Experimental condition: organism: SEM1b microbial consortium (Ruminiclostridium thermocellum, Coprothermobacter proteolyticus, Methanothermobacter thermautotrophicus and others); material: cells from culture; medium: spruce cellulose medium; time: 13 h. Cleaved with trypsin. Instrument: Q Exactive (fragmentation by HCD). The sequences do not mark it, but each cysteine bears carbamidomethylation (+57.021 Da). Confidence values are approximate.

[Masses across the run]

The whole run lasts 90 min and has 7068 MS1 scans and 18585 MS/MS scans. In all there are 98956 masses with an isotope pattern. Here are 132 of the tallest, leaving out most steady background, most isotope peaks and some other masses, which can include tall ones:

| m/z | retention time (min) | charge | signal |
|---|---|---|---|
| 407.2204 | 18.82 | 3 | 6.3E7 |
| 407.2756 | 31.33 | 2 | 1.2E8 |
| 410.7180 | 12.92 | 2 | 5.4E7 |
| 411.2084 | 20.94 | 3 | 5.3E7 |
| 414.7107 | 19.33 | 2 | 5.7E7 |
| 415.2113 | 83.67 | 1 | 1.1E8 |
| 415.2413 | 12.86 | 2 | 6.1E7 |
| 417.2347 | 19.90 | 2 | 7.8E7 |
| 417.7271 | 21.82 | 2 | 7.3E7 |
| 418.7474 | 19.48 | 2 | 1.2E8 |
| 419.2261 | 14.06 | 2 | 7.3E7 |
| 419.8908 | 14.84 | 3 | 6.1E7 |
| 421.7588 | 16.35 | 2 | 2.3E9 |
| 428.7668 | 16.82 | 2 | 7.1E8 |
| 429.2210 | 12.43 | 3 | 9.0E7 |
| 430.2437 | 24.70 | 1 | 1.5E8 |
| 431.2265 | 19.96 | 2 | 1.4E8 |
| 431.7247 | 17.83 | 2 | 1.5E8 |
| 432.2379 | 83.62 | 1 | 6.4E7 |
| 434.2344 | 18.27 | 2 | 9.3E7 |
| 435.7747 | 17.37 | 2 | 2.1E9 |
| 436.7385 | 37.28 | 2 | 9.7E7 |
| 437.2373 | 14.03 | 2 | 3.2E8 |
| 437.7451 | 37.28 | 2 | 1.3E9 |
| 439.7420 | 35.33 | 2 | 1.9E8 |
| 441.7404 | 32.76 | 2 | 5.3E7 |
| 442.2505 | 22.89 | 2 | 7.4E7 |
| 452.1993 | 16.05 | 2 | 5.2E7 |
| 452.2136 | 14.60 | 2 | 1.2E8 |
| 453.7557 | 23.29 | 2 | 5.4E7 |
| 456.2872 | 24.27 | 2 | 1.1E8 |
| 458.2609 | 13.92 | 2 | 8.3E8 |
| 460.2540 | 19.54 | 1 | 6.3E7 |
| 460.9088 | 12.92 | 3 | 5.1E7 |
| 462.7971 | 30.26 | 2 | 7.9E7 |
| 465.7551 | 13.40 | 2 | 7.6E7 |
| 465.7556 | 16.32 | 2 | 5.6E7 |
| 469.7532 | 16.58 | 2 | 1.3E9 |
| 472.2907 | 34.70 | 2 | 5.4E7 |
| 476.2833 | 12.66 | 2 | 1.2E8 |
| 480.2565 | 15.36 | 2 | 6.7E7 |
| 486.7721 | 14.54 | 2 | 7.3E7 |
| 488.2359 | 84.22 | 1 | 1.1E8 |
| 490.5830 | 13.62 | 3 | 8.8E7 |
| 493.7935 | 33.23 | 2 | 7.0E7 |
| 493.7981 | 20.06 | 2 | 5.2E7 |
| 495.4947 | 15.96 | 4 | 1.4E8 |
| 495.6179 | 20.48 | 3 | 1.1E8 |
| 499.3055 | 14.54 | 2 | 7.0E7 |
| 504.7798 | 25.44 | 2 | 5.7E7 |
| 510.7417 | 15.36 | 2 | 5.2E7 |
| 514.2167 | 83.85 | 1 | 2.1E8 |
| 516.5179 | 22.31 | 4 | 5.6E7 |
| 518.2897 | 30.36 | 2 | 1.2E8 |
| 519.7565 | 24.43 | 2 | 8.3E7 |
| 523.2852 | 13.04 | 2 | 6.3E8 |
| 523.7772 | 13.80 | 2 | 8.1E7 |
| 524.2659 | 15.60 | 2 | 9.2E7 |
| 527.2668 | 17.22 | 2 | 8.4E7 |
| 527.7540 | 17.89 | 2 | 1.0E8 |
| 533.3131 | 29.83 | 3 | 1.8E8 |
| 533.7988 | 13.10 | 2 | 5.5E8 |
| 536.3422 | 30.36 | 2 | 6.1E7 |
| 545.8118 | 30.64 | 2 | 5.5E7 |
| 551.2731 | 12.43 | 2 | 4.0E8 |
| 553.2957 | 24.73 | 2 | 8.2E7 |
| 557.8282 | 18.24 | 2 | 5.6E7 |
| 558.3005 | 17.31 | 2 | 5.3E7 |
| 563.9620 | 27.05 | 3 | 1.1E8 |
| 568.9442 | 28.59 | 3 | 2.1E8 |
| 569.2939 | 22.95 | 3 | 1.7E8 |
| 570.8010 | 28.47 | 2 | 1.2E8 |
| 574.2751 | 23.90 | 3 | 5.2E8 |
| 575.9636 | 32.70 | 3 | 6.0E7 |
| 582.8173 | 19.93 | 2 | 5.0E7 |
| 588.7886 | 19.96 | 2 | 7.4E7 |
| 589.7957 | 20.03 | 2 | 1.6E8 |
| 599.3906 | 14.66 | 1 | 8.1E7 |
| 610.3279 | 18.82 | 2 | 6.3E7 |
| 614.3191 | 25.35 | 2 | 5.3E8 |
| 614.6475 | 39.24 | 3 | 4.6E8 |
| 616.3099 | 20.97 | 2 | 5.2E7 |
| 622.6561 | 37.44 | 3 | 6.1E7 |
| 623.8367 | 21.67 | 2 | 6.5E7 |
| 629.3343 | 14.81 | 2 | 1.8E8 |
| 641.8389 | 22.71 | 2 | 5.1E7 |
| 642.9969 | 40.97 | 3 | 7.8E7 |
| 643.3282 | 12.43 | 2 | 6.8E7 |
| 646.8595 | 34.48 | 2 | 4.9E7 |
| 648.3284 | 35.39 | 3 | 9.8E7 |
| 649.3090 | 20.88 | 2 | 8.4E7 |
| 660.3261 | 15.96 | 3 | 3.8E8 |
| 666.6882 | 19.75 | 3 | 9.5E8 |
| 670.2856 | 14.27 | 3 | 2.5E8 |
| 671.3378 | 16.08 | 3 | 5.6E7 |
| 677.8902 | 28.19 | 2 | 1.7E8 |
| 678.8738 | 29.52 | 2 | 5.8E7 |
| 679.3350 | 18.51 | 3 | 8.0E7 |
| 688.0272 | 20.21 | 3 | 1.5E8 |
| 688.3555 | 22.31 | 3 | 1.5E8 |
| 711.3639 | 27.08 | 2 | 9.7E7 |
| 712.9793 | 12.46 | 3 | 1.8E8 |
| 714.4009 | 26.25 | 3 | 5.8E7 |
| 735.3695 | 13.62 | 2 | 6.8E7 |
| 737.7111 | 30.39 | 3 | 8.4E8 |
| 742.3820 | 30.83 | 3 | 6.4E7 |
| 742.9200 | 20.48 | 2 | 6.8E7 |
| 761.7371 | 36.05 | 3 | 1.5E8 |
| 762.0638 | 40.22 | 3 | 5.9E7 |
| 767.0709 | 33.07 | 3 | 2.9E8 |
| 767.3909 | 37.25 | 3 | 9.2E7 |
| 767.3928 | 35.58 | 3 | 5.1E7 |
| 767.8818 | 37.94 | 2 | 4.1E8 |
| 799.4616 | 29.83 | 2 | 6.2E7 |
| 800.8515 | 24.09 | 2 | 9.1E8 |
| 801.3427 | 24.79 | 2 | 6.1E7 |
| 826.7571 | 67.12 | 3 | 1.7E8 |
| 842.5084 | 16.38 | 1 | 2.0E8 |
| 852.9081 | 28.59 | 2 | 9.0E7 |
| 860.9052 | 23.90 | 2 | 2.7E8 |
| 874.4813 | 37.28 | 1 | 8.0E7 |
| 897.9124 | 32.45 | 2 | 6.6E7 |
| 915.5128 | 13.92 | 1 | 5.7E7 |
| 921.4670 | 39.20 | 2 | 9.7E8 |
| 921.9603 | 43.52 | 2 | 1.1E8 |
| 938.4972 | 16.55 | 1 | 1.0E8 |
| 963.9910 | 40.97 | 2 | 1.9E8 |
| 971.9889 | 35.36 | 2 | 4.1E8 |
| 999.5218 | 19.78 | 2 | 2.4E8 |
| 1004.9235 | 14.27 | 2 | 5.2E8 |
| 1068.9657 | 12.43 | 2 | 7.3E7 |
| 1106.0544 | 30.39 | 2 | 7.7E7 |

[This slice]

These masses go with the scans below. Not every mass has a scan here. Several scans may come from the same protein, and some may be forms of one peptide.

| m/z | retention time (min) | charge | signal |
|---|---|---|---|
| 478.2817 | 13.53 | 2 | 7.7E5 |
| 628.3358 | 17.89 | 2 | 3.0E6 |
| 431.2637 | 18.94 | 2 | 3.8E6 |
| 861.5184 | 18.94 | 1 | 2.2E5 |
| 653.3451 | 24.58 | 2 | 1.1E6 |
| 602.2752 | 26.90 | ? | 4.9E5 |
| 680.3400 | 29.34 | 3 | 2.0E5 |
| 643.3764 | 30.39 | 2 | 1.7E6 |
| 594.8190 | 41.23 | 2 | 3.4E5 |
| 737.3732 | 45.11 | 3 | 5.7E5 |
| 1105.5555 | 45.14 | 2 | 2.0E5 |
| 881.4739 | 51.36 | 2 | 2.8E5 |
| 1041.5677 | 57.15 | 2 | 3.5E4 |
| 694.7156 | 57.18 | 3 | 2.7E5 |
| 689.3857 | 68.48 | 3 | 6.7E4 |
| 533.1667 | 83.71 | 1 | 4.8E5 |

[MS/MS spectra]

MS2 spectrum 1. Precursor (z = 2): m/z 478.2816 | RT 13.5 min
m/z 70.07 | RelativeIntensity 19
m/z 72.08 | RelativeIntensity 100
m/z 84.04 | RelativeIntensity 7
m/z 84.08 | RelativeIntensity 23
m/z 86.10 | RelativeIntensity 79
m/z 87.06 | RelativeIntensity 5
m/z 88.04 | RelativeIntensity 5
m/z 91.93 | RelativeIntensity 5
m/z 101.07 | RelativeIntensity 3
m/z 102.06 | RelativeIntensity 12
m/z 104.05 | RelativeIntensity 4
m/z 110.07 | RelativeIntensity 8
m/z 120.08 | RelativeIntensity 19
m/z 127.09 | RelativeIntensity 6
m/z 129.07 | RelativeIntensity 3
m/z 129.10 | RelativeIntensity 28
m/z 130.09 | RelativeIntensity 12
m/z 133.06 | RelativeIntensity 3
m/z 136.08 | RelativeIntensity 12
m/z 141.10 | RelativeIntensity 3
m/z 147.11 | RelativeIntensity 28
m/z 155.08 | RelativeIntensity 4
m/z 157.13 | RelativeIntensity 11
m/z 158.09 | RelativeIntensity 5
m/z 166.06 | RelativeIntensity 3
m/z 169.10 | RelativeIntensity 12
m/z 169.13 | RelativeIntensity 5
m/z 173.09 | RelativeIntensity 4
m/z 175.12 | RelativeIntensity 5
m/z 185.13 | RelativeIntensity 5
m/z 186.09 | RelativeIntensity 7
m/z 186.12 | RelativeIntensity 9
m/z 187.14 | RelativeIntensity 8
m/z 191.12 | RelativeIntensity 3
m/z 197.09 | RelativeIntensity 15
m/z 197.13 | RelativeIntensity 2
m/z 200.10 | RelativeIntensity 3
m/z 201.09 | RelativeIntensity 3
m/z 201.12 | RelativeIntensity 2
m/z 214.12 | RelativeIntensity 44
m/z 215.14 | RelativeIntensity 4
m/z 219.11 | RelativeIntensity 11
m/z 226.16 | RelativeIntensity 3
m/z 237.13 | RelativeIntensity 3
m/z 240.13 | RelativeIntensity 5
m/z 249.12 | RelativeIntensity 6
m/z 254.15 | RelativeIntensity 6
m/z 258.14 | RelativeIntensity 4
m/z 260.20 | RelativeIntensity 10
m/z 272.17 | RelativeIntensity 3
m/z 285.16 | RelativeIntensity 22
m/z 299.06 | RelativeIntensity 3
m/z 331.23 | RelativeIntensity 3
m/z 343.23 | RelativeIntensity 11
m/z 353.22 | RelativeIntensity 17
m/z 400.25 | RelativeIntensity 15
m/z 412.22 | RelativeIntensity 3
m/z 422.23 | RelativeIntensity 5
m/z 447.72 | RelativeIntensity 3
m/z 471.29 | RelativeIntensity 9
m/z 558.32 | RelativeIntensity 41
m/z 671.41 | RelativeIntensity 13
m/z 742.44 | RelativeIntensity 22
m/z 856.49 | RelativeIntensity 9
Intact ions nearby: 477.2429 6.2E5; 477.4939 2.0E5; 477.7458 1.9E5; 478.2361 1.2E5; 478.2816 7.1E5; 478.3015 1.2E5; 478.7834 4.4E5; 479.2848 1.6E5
Assignment: VNAISAGPVK (prob. 99%)
Ions assigned: 70.07 is imm(P); 72.08 is imm(V); 84.08 is imm(K-17); 86.10 is imm(L/I); 87.06 is imm(N); 101.07 is internal AG-28; 127.09 is internal GP-28; 129.07 is internal AG; 129.10 is y1-18; 130.09 is y1-17; 147.11 is y1; 155.08 is internal GP; 157.13 is internal AI-28; 158.09 is internal NA-28; 169.13 is internal PV-28; 185.13 is internal AI; 186.09 is internal NA; 186.12 is a2; 197.09 is b2-17; 197.13 is internal PV; 201.12 is internal IS; 214.12 is b2; 254.15 is internal GPV; 285.16 is b3; 343.23 is y3; 400.25 is y4; 471.29 is y5; 558.32 is y6; 671.41 is y7; 742.44 is y8; 856.49 is y9

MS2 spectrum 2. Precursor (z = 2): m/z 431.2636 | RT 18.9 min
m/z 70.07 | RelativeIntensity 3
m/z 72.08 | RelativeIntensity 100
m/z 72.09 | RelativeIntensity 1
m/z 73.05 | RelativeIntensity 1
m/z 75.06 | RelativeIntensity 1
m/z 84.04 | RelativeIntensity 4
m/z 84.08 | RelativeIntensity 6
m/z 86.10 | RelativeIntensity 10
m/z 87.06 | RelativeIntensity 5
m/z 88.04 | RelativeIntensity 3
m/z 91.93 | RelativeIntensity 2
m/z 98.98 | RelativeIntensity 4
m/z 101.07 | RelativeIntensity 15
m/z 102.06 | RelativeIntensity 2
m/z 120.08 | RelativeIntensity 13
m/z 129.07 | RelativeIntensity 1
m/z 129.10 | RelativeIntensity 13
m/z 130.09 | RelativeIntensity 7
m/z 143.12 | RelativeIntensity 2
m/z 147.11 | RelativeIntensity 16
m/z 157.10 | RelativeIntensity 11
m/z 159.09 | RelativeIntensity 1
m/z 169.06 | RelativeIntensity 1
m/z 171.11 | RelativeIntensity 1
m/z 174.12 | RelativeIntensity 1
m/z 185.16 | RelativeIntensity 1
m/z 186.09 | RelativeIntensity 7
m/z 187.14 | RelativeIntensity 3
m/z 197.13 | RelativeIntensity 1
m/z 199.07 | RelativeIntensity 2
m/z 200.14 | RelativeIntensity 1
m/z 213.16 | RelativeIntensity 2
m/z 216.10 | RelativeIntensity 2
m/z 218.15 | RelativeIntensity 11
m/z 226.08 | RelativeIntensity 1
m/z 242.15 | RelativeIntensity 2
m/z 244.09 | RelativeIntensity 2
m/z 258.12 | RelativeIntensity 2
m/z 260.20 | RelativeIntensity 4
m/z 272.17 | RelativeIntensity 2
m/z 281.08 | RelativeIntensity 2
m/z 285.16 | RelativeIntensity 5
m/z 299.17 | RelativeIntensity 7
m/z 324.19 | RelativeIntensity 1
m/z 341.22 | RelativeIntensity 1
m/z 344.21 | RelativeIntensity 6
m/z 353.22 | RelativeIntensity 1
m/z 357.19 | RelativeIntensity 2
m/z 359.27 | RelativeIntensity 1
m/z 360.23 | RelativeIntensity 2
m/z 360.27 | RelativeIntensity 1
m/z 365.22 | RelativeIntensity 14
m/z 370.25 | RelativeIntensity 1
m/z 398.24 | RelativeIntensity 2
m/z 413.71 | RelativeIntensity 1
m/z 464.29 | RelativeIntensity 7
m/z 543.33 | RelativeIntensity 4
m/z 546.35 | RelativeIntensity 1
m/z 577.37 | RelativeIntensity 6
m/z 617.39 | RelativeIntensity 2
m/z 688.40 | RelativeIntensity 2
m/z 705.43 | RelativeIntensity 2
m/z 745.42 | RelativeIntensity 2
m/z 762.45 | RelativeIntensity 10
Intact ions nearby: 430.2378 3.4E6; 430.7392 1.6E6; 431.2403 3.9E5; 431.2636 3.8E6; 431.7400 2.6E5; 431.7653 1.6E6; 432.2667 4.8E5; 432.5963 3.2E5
Assignment: VGQLVFAK (prob. 99%)
Ions assigned: 72.08 is imm(V); 84.04 is imm(Q-17); 84.08 is imm(K-17); 86.10 is imm(L/I); 101.07 is imm(Q); 120.08 is imm(F); 129.10 is a2; 130.09 is y1-17; 147.11 is y1; 157.10 is b2; 185.16 is internal LV-28; 186.09 is internal GQ; 200.14 is y2-18; 213.16 is internal LV; 218.15 is y2; 242.15 is internal QL; 285.16 is b3; 299.17 is internal GQL; 341.22 is internal QLV; 353.22 is y6^2+; 360.23 is internal LVF; 365.22 is y3; 370.25 is a4; 398.24 is b4; 464.29 is y4; 577.37 is y5; 688.40 is y6-17; 705.43 is y6; 745.42 is y7-17; 762.45 is y7

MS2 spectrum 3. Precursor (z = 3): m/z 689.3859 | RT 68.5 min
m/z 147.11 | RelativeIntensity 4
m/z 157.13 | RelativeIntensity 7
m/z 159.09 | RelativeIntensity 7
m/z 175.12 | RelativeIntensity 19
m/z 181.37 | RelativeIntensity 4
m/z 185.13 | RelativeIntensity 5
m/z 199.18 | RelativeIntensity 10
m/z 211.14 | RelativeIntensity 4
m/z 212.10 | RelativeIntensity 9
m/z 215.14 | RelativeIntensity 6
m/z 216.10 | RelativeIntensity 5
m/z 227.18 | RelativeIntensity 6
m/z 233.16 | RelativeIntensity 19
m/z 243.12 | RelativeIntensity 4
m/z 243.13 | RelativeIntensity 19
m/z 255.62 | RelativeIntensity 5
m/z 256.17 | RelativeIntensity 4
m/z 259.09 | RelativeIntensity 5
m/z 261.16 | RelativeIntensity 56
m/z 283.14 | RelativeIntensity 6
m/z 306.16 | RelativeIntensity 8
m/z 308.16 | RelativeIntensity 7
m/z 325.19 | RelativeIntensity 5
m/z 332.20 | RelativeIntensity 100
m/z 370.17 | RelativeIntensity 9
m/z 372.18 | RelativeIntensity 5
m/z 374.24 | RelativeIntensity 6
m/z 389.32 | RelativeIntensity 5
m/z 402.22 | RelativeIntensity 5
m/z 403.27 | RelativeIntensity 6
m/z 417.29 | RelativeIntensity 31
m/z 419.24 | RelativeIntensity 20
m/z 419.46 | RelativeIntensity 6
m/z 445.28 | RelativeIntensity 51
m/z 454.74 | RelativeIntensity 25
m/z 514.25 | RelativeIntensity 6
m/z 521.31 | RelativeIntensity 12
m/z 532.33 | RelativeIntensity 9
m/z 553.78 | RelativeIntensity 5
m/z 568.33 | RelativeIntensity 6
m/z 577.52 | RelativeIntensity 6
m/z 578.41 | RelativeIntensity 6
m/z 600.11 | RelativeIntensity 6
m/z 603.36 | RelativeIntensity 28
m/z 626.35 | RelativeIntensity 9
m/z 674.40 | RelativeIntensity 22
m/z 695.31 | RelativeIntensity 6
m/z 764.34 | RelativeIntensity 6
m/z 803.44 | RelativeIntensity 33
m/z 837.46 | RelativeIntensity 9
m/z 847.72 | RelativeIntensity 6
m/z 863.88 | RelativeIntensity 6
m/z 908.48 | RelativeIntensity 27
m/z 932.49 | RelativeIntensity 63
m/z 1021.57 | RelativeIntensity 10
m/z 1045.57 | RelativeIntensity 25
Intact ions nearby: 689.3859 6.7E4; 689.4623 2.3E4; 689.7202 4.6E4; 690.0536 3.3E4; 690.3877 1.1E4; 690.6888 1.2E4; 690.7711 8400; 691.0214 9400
Assignment: NPITISPNALLEEAAILMR (prob. 99%)
Ions assigned: 157.13 is internal AL-28; 175.12 is y1; 185.13 is internal AL; 199.18 is internal LL-28; 211.14 is internal PI; 212.10 is b2; 215.14 is internal IT; 227.18 is internal LL; 243.13 is internal LE; 256.17 is internal AAI; 259.09 is internal EE; 283.14 is internal PNA; 306.16 is y2; 308.16 is b3-17; 325.19 is b3; 370.17 is internal SPNA; 372.18 is internal LEE; 419.24 is y3; 521.31 is b5-18; 532.33 is y4; 603.36 is y5; 626.35 is b6; 674.40 is y6; 803.44 is y7; 908.48 is b9; 932.49 is y8; 1021.57 is b10; 1045.57 is y9

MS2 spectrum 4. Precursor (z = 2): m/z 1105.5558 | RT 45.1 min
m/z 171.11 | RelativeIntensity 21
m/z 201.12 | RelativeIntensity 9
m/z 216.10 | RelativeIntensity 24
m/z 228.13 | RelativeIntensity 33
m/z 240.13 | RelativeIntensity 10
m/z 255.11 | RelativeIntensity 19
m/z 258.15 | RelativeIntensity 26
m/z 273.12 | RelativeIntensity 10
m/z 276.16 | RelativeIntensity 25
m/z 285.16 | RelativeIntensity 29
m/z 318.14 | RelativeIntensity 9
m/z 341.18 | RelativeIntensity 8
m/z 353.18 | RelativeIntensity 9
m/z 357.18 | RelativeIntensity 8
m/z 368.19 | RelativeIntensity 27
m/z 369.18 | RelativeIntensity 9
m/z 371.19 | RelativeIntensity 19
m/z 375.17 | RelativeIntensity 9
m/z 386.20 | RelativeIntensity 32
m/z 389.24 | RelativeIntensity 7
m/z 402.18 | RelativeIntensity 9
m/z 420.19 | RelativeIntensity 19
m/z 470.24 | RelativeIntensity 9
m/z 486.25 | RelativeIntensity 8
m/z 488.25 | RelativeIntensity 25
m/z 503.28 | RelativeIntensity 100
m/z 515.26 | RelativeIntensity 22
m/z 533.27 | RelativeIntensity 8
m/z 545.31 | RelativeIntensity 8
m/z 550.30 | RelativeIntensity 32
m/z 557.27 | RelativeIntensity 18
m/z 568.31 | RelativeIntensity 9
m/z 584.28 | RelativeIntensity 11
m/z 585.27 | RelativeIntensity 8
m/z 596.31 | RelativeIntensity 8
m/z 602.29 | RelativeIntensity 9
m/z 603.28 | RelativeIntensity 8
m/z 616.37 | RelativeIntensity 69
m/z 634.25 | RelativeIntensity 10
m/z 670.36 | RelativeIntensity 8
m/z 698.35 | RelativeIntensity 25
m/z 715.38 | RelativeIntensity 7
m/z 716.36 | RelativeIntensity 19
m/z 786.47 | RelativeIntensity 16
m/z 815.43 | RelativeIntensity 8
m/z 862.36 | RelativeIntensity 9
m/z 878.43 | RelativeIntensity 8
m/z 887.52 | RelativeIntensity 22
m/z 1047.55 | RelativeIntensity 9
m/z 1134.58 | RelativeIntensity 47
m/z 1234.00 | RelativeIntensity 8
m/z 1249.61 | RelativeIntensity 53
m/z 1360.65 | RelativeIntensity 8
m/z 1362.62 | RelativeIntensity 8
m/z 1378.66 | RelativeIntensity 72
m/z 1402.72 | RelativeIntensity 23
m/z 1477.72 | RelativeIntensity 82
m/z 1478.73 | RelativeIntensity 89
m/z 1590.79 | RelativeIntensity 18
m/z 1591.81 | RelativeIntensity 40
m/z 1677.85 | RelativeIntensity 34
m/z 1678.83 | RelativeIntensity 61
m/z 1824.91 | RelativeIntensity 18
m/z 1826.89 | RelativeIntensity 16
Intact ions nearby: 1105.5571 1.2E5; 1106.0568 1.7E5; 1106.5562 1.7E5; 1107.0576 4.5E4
Assignment: LGNTFSIVEDSCTGIINLEK (prob. 99%)
Ions assigned: 171.11 is b2; 201.12 is internal SI; 216.10 is internal NT; 228.13 is internal IN; 255.11 is internal GNT-18; 258.15 is y2-18; 273.12 is internal GNT; 276.16 is y2; 285.16 is b3; 357.18 is internal NLE; 368.19 is b4-18; 369.18 is b4-17; 386.20 is b4; 389.24 is y3; 420.19 is internal GNTF; 486.25 is y4-17; 503.28 is y4; 515.26 is b5-18; 533.27 is b5; 602.29 is b6-18; 603.28 is b6-17; 616.37 is y5; 715.38 is b7-18; 716.36 is b7-17; 786.47 is y7; 815.43 is b8-17; 887.52 is y8; 1047.55 is y9; 1134.58 is y10; 1249.61 is y11; 1360.65 is y12-18; 1378.66 is y12; 1477.72 is y13; 1478.73 is y13 iso1; 1590.79 is y14; 1677.85 is y15; 1824.91 is y16

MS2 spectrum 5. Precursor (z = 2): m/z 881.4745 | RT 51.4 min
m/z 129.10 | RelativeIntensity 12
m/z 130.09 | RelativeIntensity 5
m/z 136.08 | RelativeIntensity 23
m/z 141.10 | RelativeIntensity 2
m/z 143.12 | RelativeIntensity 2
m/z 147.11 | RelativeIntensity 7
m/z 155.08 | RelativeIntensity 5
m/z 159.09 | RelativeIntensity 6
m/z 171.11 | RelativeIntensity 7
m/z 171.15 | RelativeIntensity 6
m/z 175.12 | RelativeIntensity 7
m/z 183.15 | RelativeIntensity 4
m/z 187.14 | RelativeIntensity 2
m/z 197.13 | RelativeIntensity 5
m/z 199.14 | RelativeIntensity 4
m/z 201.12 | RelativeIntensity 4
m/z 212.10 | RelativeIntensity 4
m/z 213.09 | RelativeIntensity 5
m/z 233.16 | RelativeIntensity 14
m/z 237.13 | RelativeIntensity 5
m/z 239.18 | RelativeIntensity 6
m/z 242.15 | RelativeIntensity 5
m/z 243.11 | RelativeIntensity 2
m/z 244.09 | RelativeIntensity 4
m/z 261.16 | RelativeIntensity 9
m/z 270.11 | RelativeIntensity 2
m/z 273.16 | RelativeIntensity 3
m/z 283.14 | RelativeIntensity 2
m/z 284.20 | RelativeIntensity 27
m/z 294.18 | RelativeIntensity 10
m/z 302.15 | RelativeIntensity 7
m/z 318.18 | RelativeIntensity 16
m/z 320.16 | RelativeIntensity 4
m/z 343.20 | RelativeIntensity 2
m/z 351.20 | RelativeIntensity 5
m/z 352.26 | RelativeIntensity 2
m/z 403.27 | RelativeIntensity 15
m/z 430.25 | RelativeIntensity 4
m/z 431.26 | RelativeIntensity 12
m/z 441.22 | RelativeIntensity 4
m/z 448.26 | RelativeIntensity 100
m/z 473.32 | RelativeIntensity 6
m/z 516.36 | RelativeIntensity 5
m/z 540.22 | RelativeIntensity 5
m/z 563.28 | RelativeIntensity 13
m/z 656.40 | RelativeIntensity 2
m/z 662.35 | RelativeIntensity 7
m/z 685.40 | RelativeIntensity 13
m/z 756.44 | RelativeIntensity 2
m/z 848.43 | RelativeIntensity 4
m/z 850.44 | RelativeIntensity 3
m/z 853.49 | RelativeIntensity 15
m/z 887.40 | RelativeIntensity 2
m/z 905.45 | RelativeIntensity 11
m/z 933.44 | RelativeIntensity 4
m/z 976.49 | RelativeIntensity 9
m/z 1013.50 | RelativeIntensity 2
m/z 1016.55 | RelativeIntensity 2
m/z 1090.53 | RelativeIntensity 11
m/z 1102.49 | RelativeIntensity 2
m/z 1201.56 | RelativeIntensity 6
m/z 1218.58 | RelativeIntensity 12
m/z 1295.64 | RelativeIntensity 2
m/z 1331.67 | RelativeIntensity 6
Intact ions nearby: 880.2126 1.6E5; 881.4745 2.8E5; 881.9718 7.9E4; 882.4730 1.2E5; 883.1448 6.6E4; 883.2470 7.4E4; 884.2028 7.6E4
Assignment: LGLFIQNAGWVDPGFK (prob. 99%)
Ions assigned: 129.10 is y1-18; 130.09 is y1-17; 143.12 is a2; 147.11 is y1; 155.08 is internal PG; 159.09 is imm(W); 171.11 is b2; 213.09 is internal DP; 233.16 is internal LF-28; 242.15 is internal IQ; 243.11 is internal QN; 261.16 is internal LF; 270.11 is internal DPG; 284.20 is b3; 294.18 is y2; 302.15 is internal PGF; 318.18 is internal GLF; 351.20 is y3; 403.27 is a4; 430.25 is y4-18; 431.26 is b4; 448.26 is y4; 563.28 is y5; 662.35 is y6; 848.43 is y7; 905.45 is y8; 976.49 is y9; 1090.53 is y10; 1201.56 is y11-17; 1218.58 is y11; 1331.67 is y12

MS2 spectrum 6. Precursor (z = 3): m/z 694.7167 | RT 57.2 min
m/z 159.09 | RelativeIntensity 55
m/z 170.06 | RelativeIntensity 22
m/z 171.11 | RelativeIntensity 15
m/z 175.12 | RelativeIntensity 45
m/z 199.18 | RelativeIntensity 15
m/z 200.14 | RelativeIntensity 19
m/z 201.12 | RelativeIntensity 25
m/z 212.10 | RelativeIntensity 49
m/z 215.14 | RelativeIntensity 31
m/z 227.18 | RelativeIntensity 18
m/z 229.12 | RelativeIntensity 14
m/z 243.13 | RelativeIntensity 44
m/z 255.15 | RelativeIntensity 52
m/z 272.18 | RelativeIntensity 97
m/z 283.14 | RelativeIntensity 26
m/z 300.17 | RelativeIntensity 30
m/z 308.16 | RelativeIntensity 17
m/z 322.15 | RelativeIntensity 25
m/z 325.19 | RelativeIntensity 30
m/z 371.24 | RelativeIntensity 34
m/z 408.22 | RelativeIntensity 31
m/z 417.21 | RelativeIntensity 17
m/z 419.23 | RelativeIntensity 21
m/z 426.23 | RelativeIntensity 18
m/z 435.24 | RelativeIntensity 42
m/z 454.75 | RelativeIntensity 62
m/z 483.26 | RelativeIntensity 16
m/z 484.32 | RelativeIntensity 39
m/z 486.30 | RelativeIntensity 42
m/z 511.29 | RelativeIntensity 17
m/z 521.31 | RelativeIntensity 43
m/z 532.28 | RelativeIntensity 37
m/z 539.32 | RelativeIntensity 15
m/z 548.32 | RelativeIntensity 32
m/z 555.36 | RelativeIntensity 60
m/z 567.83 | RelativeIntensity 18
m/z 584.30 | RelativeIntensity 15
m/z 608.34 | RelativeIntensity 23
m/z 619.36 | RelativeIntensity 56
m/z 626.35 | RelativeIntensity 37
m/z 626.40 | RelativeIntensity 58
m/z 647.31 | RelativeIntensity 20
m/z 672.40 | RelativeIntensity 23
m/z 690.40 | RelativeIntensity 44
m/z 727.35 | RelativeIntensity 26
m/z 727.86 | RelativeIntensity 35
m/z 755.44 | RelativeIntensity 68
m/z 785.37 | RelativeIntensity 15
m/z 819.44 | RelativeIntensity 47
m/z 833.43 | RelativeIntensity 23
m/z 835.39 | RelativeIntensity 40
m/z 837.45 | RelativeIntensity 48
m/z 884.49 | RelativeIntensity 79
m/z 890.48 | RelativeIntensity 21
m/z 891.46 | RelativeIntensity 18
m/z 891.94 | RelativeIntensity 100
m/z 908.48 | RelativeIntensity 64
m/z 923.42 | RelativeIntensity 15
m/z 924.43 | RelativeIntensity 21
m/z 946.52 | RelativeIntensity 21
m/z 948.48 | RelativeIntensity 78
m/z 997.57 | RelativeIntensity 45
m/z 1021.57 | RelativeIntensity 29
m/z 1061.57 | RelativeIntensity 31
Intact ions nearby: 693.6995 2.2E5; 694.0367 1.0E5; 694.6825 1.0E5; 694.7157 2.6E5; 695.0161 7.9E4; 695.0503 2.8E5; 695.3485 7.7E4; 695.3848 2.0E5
Compared with scan 3, this peptide measures about 15.99 Da heavier. Recurring here: scan 3's b2, b3, b6, b9, b10 and y1. Moved by the same mass: that scan's y2 to 322.15, y3 to 435.24, y4 to 548.32, y5 to 619.36, y6 to 690.40.
Assignment: NPITISPNALLEEAAILM(ox)R (prob. 85%) / PNITISPNALLEEAAILM(ox)R (prob. 15%)
The peaks leave doubt about the order of one residue pair.
Ions assigned (first sequence): 175.12 is y1; 212.10 is b2; 283.14 is internal PNA; 308.16 is b3-17; 322.15 is y2; 325.19 is b3; 371.24 is y3-64; 408.22 is b4-18; 426.23 is b4; 435.24 is y3; 484.32 is y4-64; 521.31 is b5-18; 539.32 is b5; 548.32 is y4; 555.36 is y5-64; 608.34 is b6-18; 619.36 is y5; 626.35 is b6; 626.40 is y6-64; 690.40 is y6; 755.44 is y7-64; 819.44 is y7; 837.45 is b8; 884.49 is y8-64; 890.48 is b9-18; 891.46 is b9-17; 908.48 is b9; 948.48 is y8; 997.57 is y9-64; 1021.57 is b10; 1061.57 is y9

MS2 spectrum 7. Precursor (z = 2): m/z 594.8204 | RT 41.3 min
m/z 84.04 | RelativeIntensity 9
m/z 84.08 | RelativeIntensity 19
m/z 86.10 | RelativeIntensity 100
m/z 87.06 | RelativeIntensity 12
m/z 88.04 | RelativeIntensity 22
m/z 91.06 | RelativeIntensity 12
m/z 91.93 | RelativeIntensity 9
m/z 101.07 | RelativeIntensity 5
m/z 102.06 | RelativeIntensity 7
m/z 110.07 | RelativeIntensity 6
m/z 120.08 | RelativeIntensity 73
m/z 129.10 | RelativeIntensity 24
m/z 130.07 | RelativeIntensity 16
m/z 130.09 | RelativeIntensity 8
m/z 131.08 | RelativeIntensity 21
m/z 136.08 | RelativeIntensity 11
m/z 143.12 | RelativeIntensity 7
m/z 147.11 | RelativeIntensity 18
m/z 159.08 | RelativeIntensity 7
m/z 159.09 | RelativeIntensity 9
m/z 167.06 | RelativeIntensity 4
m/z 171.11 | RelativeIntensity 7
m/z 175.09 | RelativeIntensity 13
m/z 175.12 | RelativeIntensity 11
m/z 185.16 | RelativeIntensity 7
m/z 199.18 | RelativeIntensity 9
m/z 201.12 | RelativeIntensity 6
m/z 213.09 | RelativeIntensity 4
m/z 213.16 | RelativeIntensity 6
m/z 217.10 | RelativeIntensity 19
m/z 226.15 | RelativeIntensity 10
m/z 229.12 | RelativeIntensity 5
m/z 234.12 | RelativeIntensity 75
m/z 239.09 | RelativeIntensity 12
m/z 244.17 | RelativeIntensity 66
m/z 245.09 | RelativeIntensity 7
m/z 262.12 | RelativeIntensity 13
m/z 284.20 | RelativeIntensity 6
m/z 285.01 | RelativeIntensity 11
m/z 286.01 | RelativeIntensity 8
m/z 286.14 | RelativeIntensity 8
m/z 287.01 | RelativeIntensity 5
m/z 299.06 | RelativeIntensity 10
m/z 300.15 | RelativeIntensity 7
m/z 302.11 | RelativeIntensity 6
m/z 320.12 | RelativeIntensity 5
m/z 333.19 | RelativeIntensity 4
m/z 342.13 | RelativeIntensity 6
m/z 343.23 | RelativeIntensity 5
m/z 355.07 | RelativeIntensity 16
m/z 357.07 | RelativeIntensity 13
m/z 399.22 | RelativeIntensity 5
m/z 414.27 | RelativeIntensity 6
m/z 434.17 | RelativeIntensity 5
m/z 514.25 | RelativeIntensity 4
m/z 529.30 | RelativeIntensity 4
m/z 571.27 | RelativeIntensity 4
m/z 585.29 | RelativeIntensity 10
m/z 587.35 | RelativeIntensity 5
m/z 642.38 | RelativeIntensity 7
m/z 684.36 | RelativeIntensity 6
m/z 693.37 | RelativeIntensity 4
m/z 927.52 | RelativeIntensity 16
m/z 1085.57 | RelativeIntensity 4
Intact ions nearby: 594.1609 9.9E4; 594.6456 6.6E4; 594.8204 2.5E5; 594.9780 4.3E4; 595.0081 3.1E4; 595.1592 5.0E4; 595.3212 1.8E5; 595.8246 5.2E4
Assignment: NFGDILDAVPK (prob. 99%)
Ions assigned: 84.08 is imm(K-17); 86.10 is imm(L/I); 87.06 is a1; 88.04 is imm(D); 120.08 is imm(F); 129.10 is y1-18; 130.09 is y1-17; 143.12 is internal AV-28; 147.11 is y1; 171.11 is internal AV; 201.12 is internal DI-28; 226.15 is y2-18; 229.12 is internal DI; 234.12 is a2; 244.17 is y2; 245.09 is b2-17; 262.12 is b2; 286.14 is internal GDI; 300.15 is internal LDA; 302.11 is b3-17; 320.12 is internal FGD; 343.23 is y3; 399.22 is internal GDIL; 414.27 is y4; 434.17 is b4; 529.30 is y5; 642.38 is y6; 927.52 is y9

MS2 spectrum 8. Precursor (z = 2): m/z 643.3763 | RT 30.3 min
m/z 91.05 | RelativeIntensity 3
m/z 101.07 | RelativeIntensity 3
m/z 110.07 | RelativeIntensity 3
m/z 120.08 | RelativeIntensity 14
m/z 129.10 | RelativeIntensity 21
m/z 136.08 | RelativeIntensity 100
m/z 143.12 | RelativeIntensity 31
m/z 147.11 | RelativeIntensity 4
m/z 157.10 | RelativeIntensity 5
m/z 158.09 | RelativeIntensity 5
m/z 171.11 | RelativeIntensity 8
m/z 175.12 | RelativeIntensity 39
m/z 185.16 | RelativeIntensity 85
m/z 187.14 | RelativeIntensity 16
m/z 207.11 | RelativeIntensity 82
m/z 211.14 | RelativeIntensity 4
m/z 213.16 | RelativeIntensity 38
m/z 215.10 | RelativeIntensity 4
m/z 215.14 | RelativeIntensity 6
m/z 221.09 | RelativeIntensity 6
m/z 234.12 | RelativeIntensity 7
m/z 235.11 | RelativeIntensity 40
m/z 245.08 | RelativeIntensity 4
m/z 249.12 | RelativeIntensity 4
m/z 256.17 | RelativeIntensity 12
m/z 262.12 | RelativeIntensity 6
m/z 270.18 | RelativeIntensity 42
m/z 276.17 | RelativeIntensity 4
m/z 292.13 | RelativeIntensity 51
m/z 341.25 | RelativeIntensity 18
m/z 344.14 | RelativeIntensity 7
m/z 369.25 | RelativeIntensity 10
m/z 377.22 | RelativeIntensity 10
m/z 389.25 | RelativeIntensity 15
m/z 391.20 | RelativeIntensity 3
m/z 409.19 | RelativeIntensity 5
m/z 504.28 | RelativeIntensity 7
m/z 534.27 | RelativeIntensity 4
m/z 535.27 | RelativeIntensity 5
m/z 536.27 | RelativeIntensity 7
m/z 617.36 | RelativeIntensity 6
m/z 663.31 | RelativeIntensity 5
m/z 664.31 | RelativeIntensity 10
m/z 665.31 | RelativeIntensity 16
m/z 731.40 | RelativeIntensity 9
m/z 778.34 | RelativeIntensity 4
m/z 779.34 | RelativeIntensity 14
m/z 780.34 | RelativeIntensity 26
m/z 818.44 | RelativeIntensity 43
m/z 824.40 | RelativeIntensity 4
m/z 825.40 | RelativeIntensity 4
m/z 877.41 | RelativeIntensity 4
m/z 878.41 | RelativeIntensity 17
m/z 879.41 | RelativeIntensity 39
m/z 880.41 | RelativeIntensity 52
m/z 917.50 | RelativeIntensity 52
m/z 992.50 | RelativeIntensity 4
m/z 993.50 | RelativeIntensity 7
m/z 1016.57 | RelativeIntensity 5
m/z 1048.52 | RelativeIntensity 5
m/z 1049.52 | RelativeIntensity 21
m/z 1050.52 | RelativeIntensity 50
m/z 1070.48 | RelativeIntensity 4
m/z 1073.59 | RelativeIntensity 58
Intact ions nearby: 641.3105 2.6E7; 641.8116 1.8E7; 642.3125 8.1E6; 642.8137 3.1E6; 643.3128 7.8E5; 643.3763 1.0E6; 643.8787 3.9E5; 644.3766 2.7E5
Assignment: LVGVVSNLDITR (prob. 99%)
Ions assigned: 158.09 is y1-17; 175.12 is y1; 185.16 is a2; 213.16 is b2; 256.17 is internal VGV; 270.18 is b3; 276.17 is y2; 341.25 is a4; 369.25 is b4; 389.25 is y3; 504.28 is y4; 617.36 is y5; 731.40 is y6; 818.44 is y7; 917.50 is y8; 1016.57 is y9; 1073.59 is y10

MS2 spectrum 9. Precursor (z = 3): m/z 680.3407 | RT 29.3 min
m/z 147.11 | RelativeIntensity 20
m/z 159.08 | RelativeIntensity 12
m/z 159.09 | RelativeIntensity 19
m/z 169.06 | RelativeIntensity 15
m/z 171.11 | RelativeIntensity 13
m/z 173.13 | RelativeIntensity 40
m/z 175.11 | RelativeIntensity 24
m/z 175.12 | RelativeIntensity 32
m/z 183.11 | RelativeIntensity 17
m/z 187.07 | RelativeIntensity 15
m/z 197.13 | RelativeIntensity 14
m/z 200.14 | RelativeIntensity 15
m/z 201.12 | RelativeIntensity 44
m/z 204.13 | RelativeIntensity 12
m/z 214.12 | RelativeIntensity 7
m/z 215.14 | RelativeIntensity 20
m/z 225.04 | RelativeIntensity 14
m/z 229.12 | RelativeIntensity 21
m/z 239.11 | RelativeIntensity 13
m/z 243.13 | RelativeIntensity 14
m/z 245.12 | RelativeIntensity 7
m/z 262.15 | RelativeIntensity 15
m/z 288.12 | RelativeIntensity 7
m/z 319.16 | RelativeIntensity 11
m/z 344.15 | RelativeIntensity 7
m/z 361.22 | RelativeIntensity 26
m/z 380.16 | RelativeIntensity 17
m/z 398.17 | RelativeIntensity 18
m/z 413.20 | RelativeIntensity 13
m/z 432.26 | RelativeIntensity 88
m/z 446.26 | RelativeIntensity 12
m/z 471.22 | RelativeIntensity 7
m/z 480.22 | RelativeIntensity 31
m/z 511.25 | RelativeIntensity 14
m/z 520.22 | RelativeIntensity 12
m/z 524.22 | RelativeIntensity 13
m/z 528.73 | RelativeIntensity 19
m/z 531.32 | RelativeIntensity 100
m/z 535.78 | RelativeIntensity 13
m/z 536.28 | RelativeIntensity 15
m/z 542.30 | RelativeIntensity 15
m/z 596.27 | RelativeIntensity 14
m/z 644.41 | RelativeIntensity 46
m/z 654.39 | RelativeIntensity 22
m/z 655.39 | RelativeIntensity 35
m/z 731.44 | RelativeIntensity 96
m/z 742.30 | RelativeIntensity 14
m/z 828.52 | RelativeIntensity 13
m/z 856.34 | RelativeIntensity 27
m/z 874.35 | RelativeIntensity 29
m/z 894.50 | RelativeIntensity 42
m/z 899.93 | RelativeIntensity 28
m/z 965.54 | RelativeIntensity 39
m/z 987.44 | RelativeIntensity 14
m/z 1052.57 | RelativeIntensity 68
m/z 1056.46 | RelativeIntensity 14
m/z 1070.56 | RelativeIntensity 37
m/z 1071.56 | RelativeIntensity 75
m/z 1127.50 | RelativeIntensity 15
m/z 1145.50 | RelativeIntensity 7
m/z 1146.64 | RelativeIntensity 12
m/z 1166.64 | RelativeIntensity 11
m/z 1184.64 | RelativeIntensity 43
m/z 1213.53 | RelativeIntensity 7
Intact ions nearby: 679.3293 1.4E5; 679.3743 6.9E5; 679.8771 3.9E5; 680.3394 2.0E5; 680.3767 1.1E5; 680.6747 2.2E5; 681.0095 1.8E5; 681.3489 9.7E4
Assignment: EGFAHAM(ox)NISAYSLVAVSR (prob. 99%)
Ions assigned: 159.08 is a2; 169.06 is b2-18; 171.11 is internal VA; 173.13 is internal IS-28; 175.12 is y1; 183.11 is internal IS-18; 187.07 is b2; 201.12 is internal IS; 245.12 is y2-17; 262.15 is y2; 361.22 is y3; 432.26 is y4; 524.22 is b5-18; 528.73 is b10-18^2+; 531.32 is y5; 644.41 is y6; 731.44 is y7; 742.30 is b7-18; 856.34 is b8-18; 874.35 is b8; 894.50 is y8; 965.54 is y9; 987.44 is b9; 1052.57 is y10; 1056.46 is b10-18; 1127.50 is b11-18; 1145.50 is b11

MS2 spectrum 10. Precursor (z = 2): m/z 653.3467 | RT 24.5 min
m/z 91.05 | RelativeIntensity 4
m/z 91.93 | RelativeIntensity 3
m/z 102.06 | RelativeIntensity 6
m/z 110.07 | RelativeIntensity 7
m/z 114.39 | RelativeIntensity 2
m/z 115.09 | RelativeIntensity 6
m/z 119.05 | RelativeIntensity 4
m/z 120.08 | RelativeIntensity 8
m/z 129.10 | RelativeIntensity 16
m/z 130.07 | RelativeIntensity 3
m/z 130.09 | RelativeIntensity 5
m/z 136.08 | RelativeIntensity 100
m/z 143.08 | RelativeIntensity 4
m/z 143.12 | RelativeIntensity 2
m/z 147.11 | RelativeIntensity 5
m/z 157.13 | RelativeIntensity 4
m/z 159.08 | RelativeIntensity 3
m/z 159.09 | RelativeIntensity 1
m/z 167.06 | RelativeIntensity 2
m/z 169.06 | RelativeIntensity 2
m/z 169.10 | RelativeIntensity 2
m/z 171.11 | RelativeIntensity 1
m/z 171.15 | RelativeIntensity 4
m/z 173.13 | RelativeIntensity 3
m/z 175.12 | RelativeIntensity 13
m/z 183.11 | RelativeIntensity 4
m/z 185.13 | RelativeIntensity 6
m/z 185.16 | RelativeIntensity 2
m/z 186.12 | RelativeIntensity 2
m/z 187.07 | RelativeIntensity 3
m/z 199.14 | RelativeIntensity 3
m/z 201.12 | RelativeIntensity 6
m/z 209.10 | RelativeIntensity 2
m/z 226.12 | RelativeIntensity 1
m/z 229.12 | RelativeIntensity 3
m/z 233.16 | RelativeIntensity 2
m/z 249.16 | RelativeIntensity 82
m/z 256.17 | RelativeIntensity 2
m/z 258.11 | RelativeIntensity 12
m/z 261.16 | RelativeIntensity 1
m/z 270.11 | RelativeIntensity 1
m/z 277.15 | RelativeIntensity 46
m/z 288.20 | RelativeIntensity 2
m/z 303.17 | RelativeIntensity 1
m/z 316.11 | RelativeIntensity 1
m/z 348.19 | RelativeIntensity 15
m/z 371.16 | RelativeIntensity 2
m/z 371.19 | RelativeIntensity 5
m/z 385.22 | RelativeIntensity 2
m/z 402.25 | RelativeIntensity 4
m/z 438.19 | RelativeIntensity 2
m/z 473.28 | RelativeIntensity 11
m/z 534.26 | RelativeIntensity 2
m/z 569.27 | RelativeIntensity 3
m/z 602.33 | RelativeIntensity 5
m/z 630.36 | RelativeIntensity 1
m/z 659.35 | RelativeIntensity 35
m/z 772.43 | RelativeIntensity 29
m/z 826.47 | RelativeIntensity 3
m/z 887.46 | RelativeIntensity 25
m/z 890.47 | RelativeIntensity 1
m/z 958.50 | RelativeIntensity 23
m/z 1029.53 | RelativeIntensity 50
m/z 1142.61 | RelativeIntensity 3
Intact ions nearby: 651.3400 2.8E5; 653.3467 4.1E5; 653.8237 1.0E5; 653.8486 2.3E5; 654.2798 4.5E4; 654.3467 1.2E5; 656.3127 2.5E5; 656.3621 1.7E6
Assignment: YLAADLGEANIR (prob. 99%)
Ions assigned: 102.06 is imm(E); 115.09 is internal AA-28; 136.08 is imm(Y); 143.08 is internal AA; 143.12 is internal LG-28; 157.13 is internal LA-28; 159.08 is internal AD-28; 171.11 is internal LG; 175.12 is y1; 185.13 is internal LA; 187.07 is internal AD; 201.12 is internal DL-28; 229.12 is internal DL; 249.16 is a2; 256.17 is internal LAA; 258.11 is internal AAD; 277.15 is b2; 288.20 is y2; 348.19 is b3; 371.19 is internal LAAD; 385.22 is y3-17; 402.25 is y3; 473.28 is y4; 534.26 is b5; 602.33 is y5; 659.35 is y6; 772.43 is y7; 887.46 is y8; 958.50 is y9; 1029.53 is y10; 1142.61 is y11

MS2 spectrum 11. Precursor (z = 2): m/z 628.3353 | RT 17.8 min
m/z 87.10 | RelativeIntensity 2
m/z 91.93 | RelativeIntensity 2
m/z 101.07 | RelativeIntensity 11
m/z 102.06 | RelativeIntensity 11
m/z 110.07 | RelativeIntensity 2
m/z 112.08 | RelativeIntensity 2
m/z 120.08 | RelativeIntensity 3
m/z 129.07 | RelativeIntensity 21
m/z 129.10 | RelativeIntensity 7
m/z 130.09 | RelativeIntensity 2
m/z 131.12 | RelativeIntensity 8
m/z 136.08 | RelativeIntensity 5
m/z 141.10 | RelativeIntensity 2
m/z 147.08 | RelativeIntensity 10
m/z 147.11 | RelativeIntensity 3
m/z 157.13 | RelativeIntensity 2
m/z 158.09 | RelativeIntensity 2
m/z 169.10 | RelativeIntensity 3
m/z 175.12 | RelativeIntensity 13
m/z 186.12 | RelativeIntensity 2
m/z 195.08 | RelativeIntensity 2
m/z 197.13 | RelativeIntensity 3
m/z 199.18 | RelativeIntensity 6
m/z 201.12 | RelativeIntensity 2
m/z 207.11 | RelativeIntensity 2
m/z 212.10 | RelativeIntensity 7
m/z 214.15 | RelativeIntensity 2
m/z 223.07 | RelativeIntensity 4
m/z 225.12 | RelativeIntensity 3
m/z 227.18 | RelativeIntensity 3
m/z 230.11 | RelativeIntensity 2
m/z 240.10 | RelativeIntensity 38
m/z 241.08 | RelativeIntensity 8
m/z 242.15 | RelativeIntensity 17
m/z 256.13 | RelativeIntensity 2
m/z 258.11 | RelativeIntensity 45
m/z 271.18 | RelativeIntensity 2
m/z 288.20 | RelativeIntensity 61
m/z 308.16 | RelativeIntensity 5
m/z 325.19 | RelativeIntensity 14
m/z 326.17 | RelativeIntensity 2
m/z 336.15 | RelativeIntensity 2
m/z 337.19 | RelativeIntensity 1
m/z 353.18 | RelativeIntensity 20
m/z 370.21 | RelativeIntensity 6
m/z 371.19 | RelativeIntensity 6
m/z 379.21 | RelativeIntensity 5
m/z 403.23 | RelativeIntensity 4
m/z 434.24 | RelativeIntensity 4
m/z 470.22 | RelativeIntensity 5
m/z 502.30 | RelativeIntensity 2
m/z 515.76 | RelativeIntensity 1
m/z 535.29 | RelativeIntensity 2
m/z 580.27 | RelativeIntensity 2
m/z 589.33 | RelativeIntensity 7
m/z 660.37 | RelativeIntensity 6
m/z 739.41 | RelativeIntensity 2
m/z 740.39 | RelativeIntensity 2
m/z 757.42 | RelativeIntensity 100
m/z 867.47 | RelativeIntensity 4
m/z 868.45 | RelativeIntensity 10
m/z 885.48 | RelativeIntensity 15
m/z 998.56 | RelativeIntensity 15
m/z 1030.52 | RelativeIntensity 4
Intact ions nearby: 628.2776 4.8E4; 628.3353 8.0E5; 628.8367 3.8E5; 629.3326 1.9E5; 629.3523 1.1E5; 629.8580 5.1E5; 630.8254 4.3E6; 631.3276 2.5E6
Assignment: EQIQPASVDIR (prob. 99%)
Ions assigned: 101.07 is imm(Q); 102.06 is a1; 141.10 is internal PA-28; 158.09 is y1-17; 169.10 is internal PA; 175.12 is y1; 214.15 is internal QI-28; 230.11 is a2; 240.10 is b2-18; 241.08 is b2-17; 242.15 is internal QI; 256.13 is internal PAS; 258.11 is b2; 271.18 is y2-17; 288.20 is y2; 353.18 is b3-18; 370.21 is y7-18^2+; 371.19 is b3; 379.21 is y7^2+; 403.23 is y3; 434.24 is y8-18^2+; 470.22 is internal PASVD; 502.30 is y4; 589.33 is y5; 660.37 is y6; 739.41 is y7-18; 740.39 is y7-17; 757.42 is y7; 867.47 is y8-18; 868.45 is y8-17; 885.48 is y8; 998.56 is y9

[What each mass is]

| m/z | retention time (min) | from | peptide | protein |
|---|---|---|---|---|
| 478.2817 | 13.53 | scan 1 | VNAISAGPVK | Enoyl-[acyl-carrier-protein] reductase [NADH] (A3DK85) |
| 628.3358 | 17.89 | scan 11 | EQIQPASVDIR | dcd |
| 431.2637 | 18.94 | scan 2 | VGQLVFAK | dcd |
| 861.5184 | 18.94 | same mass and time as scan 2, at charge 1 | VGQLVFAK | dcd |
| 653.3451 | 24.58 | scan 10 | YLAADLGEANIR | Enoyl-[acyl-carrier-protein] reductase [NADH] (A3DK85) |
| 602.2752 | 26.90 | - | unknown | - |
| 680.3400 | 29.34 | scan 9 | EGFAHAM(ox)NISAYSLVAVSR | Enoyl-[acyl-carrier-protein] reductase [NADH] (A3DK85) |
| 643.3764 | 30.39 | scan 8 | LVGVVSNLDITR | Transcriptional regulator (L7VNF6) |
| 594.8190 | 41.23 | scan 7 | NFGDILDAVPK | Enoyl-[acyl-carrier-protein] reductase [NADH] (A3DK85) |
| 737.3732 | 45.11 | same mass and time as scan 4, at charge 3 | LGNTFSIVEDSCTGIINLEK | dcd |
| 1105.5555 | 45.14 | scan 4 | LGNTFSIVEDSCTGIINLEK | dcd |
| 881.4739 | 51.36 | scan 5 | LGLFIQNAGWVDPGFK | dcd |
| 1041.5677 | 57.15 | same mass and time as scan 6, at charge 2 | NPITISPNALLEEAAILM(ox)R | Transcriptional regulator (L7VNF6) |
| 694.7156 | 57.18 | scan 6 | NPITISPNALLEEAAILM(ox)R | Transcriptional regulator (L7VNF6) |
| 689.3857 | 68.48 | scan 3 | NPITISPNALLEEAAILMR | Transcriptional regulator (L7VNF6) |
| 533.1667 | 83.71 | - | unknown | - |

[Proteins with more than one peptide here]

- Scans 1, 7, 9 and 10: 4 peptides of Enoyl-[acyl-carrier-protein] reductase [NADH] (Cthe_3169, A3DK85, Acetivibrio thermocellus). These scans cover residues 107-125, 168-189 and 198-208 of its 252 residues.
- Scans 2, 4, 5 and 11: 4 peptides of dCTP deaminase, dUMP-forming (dcd, A3DFH7, Acetivibrio thermocellus). These scans cover residues 25-55, 102-117 and 140-147 of its 178 residues.
- Scans 3, 6 and 8: 2 peptides of Transcriptional regulator (Cst_c09980, L7VNF6, Thermoclostridium stercorarium). These scans cover residues 43-54 and 84-102 of its 213 residues.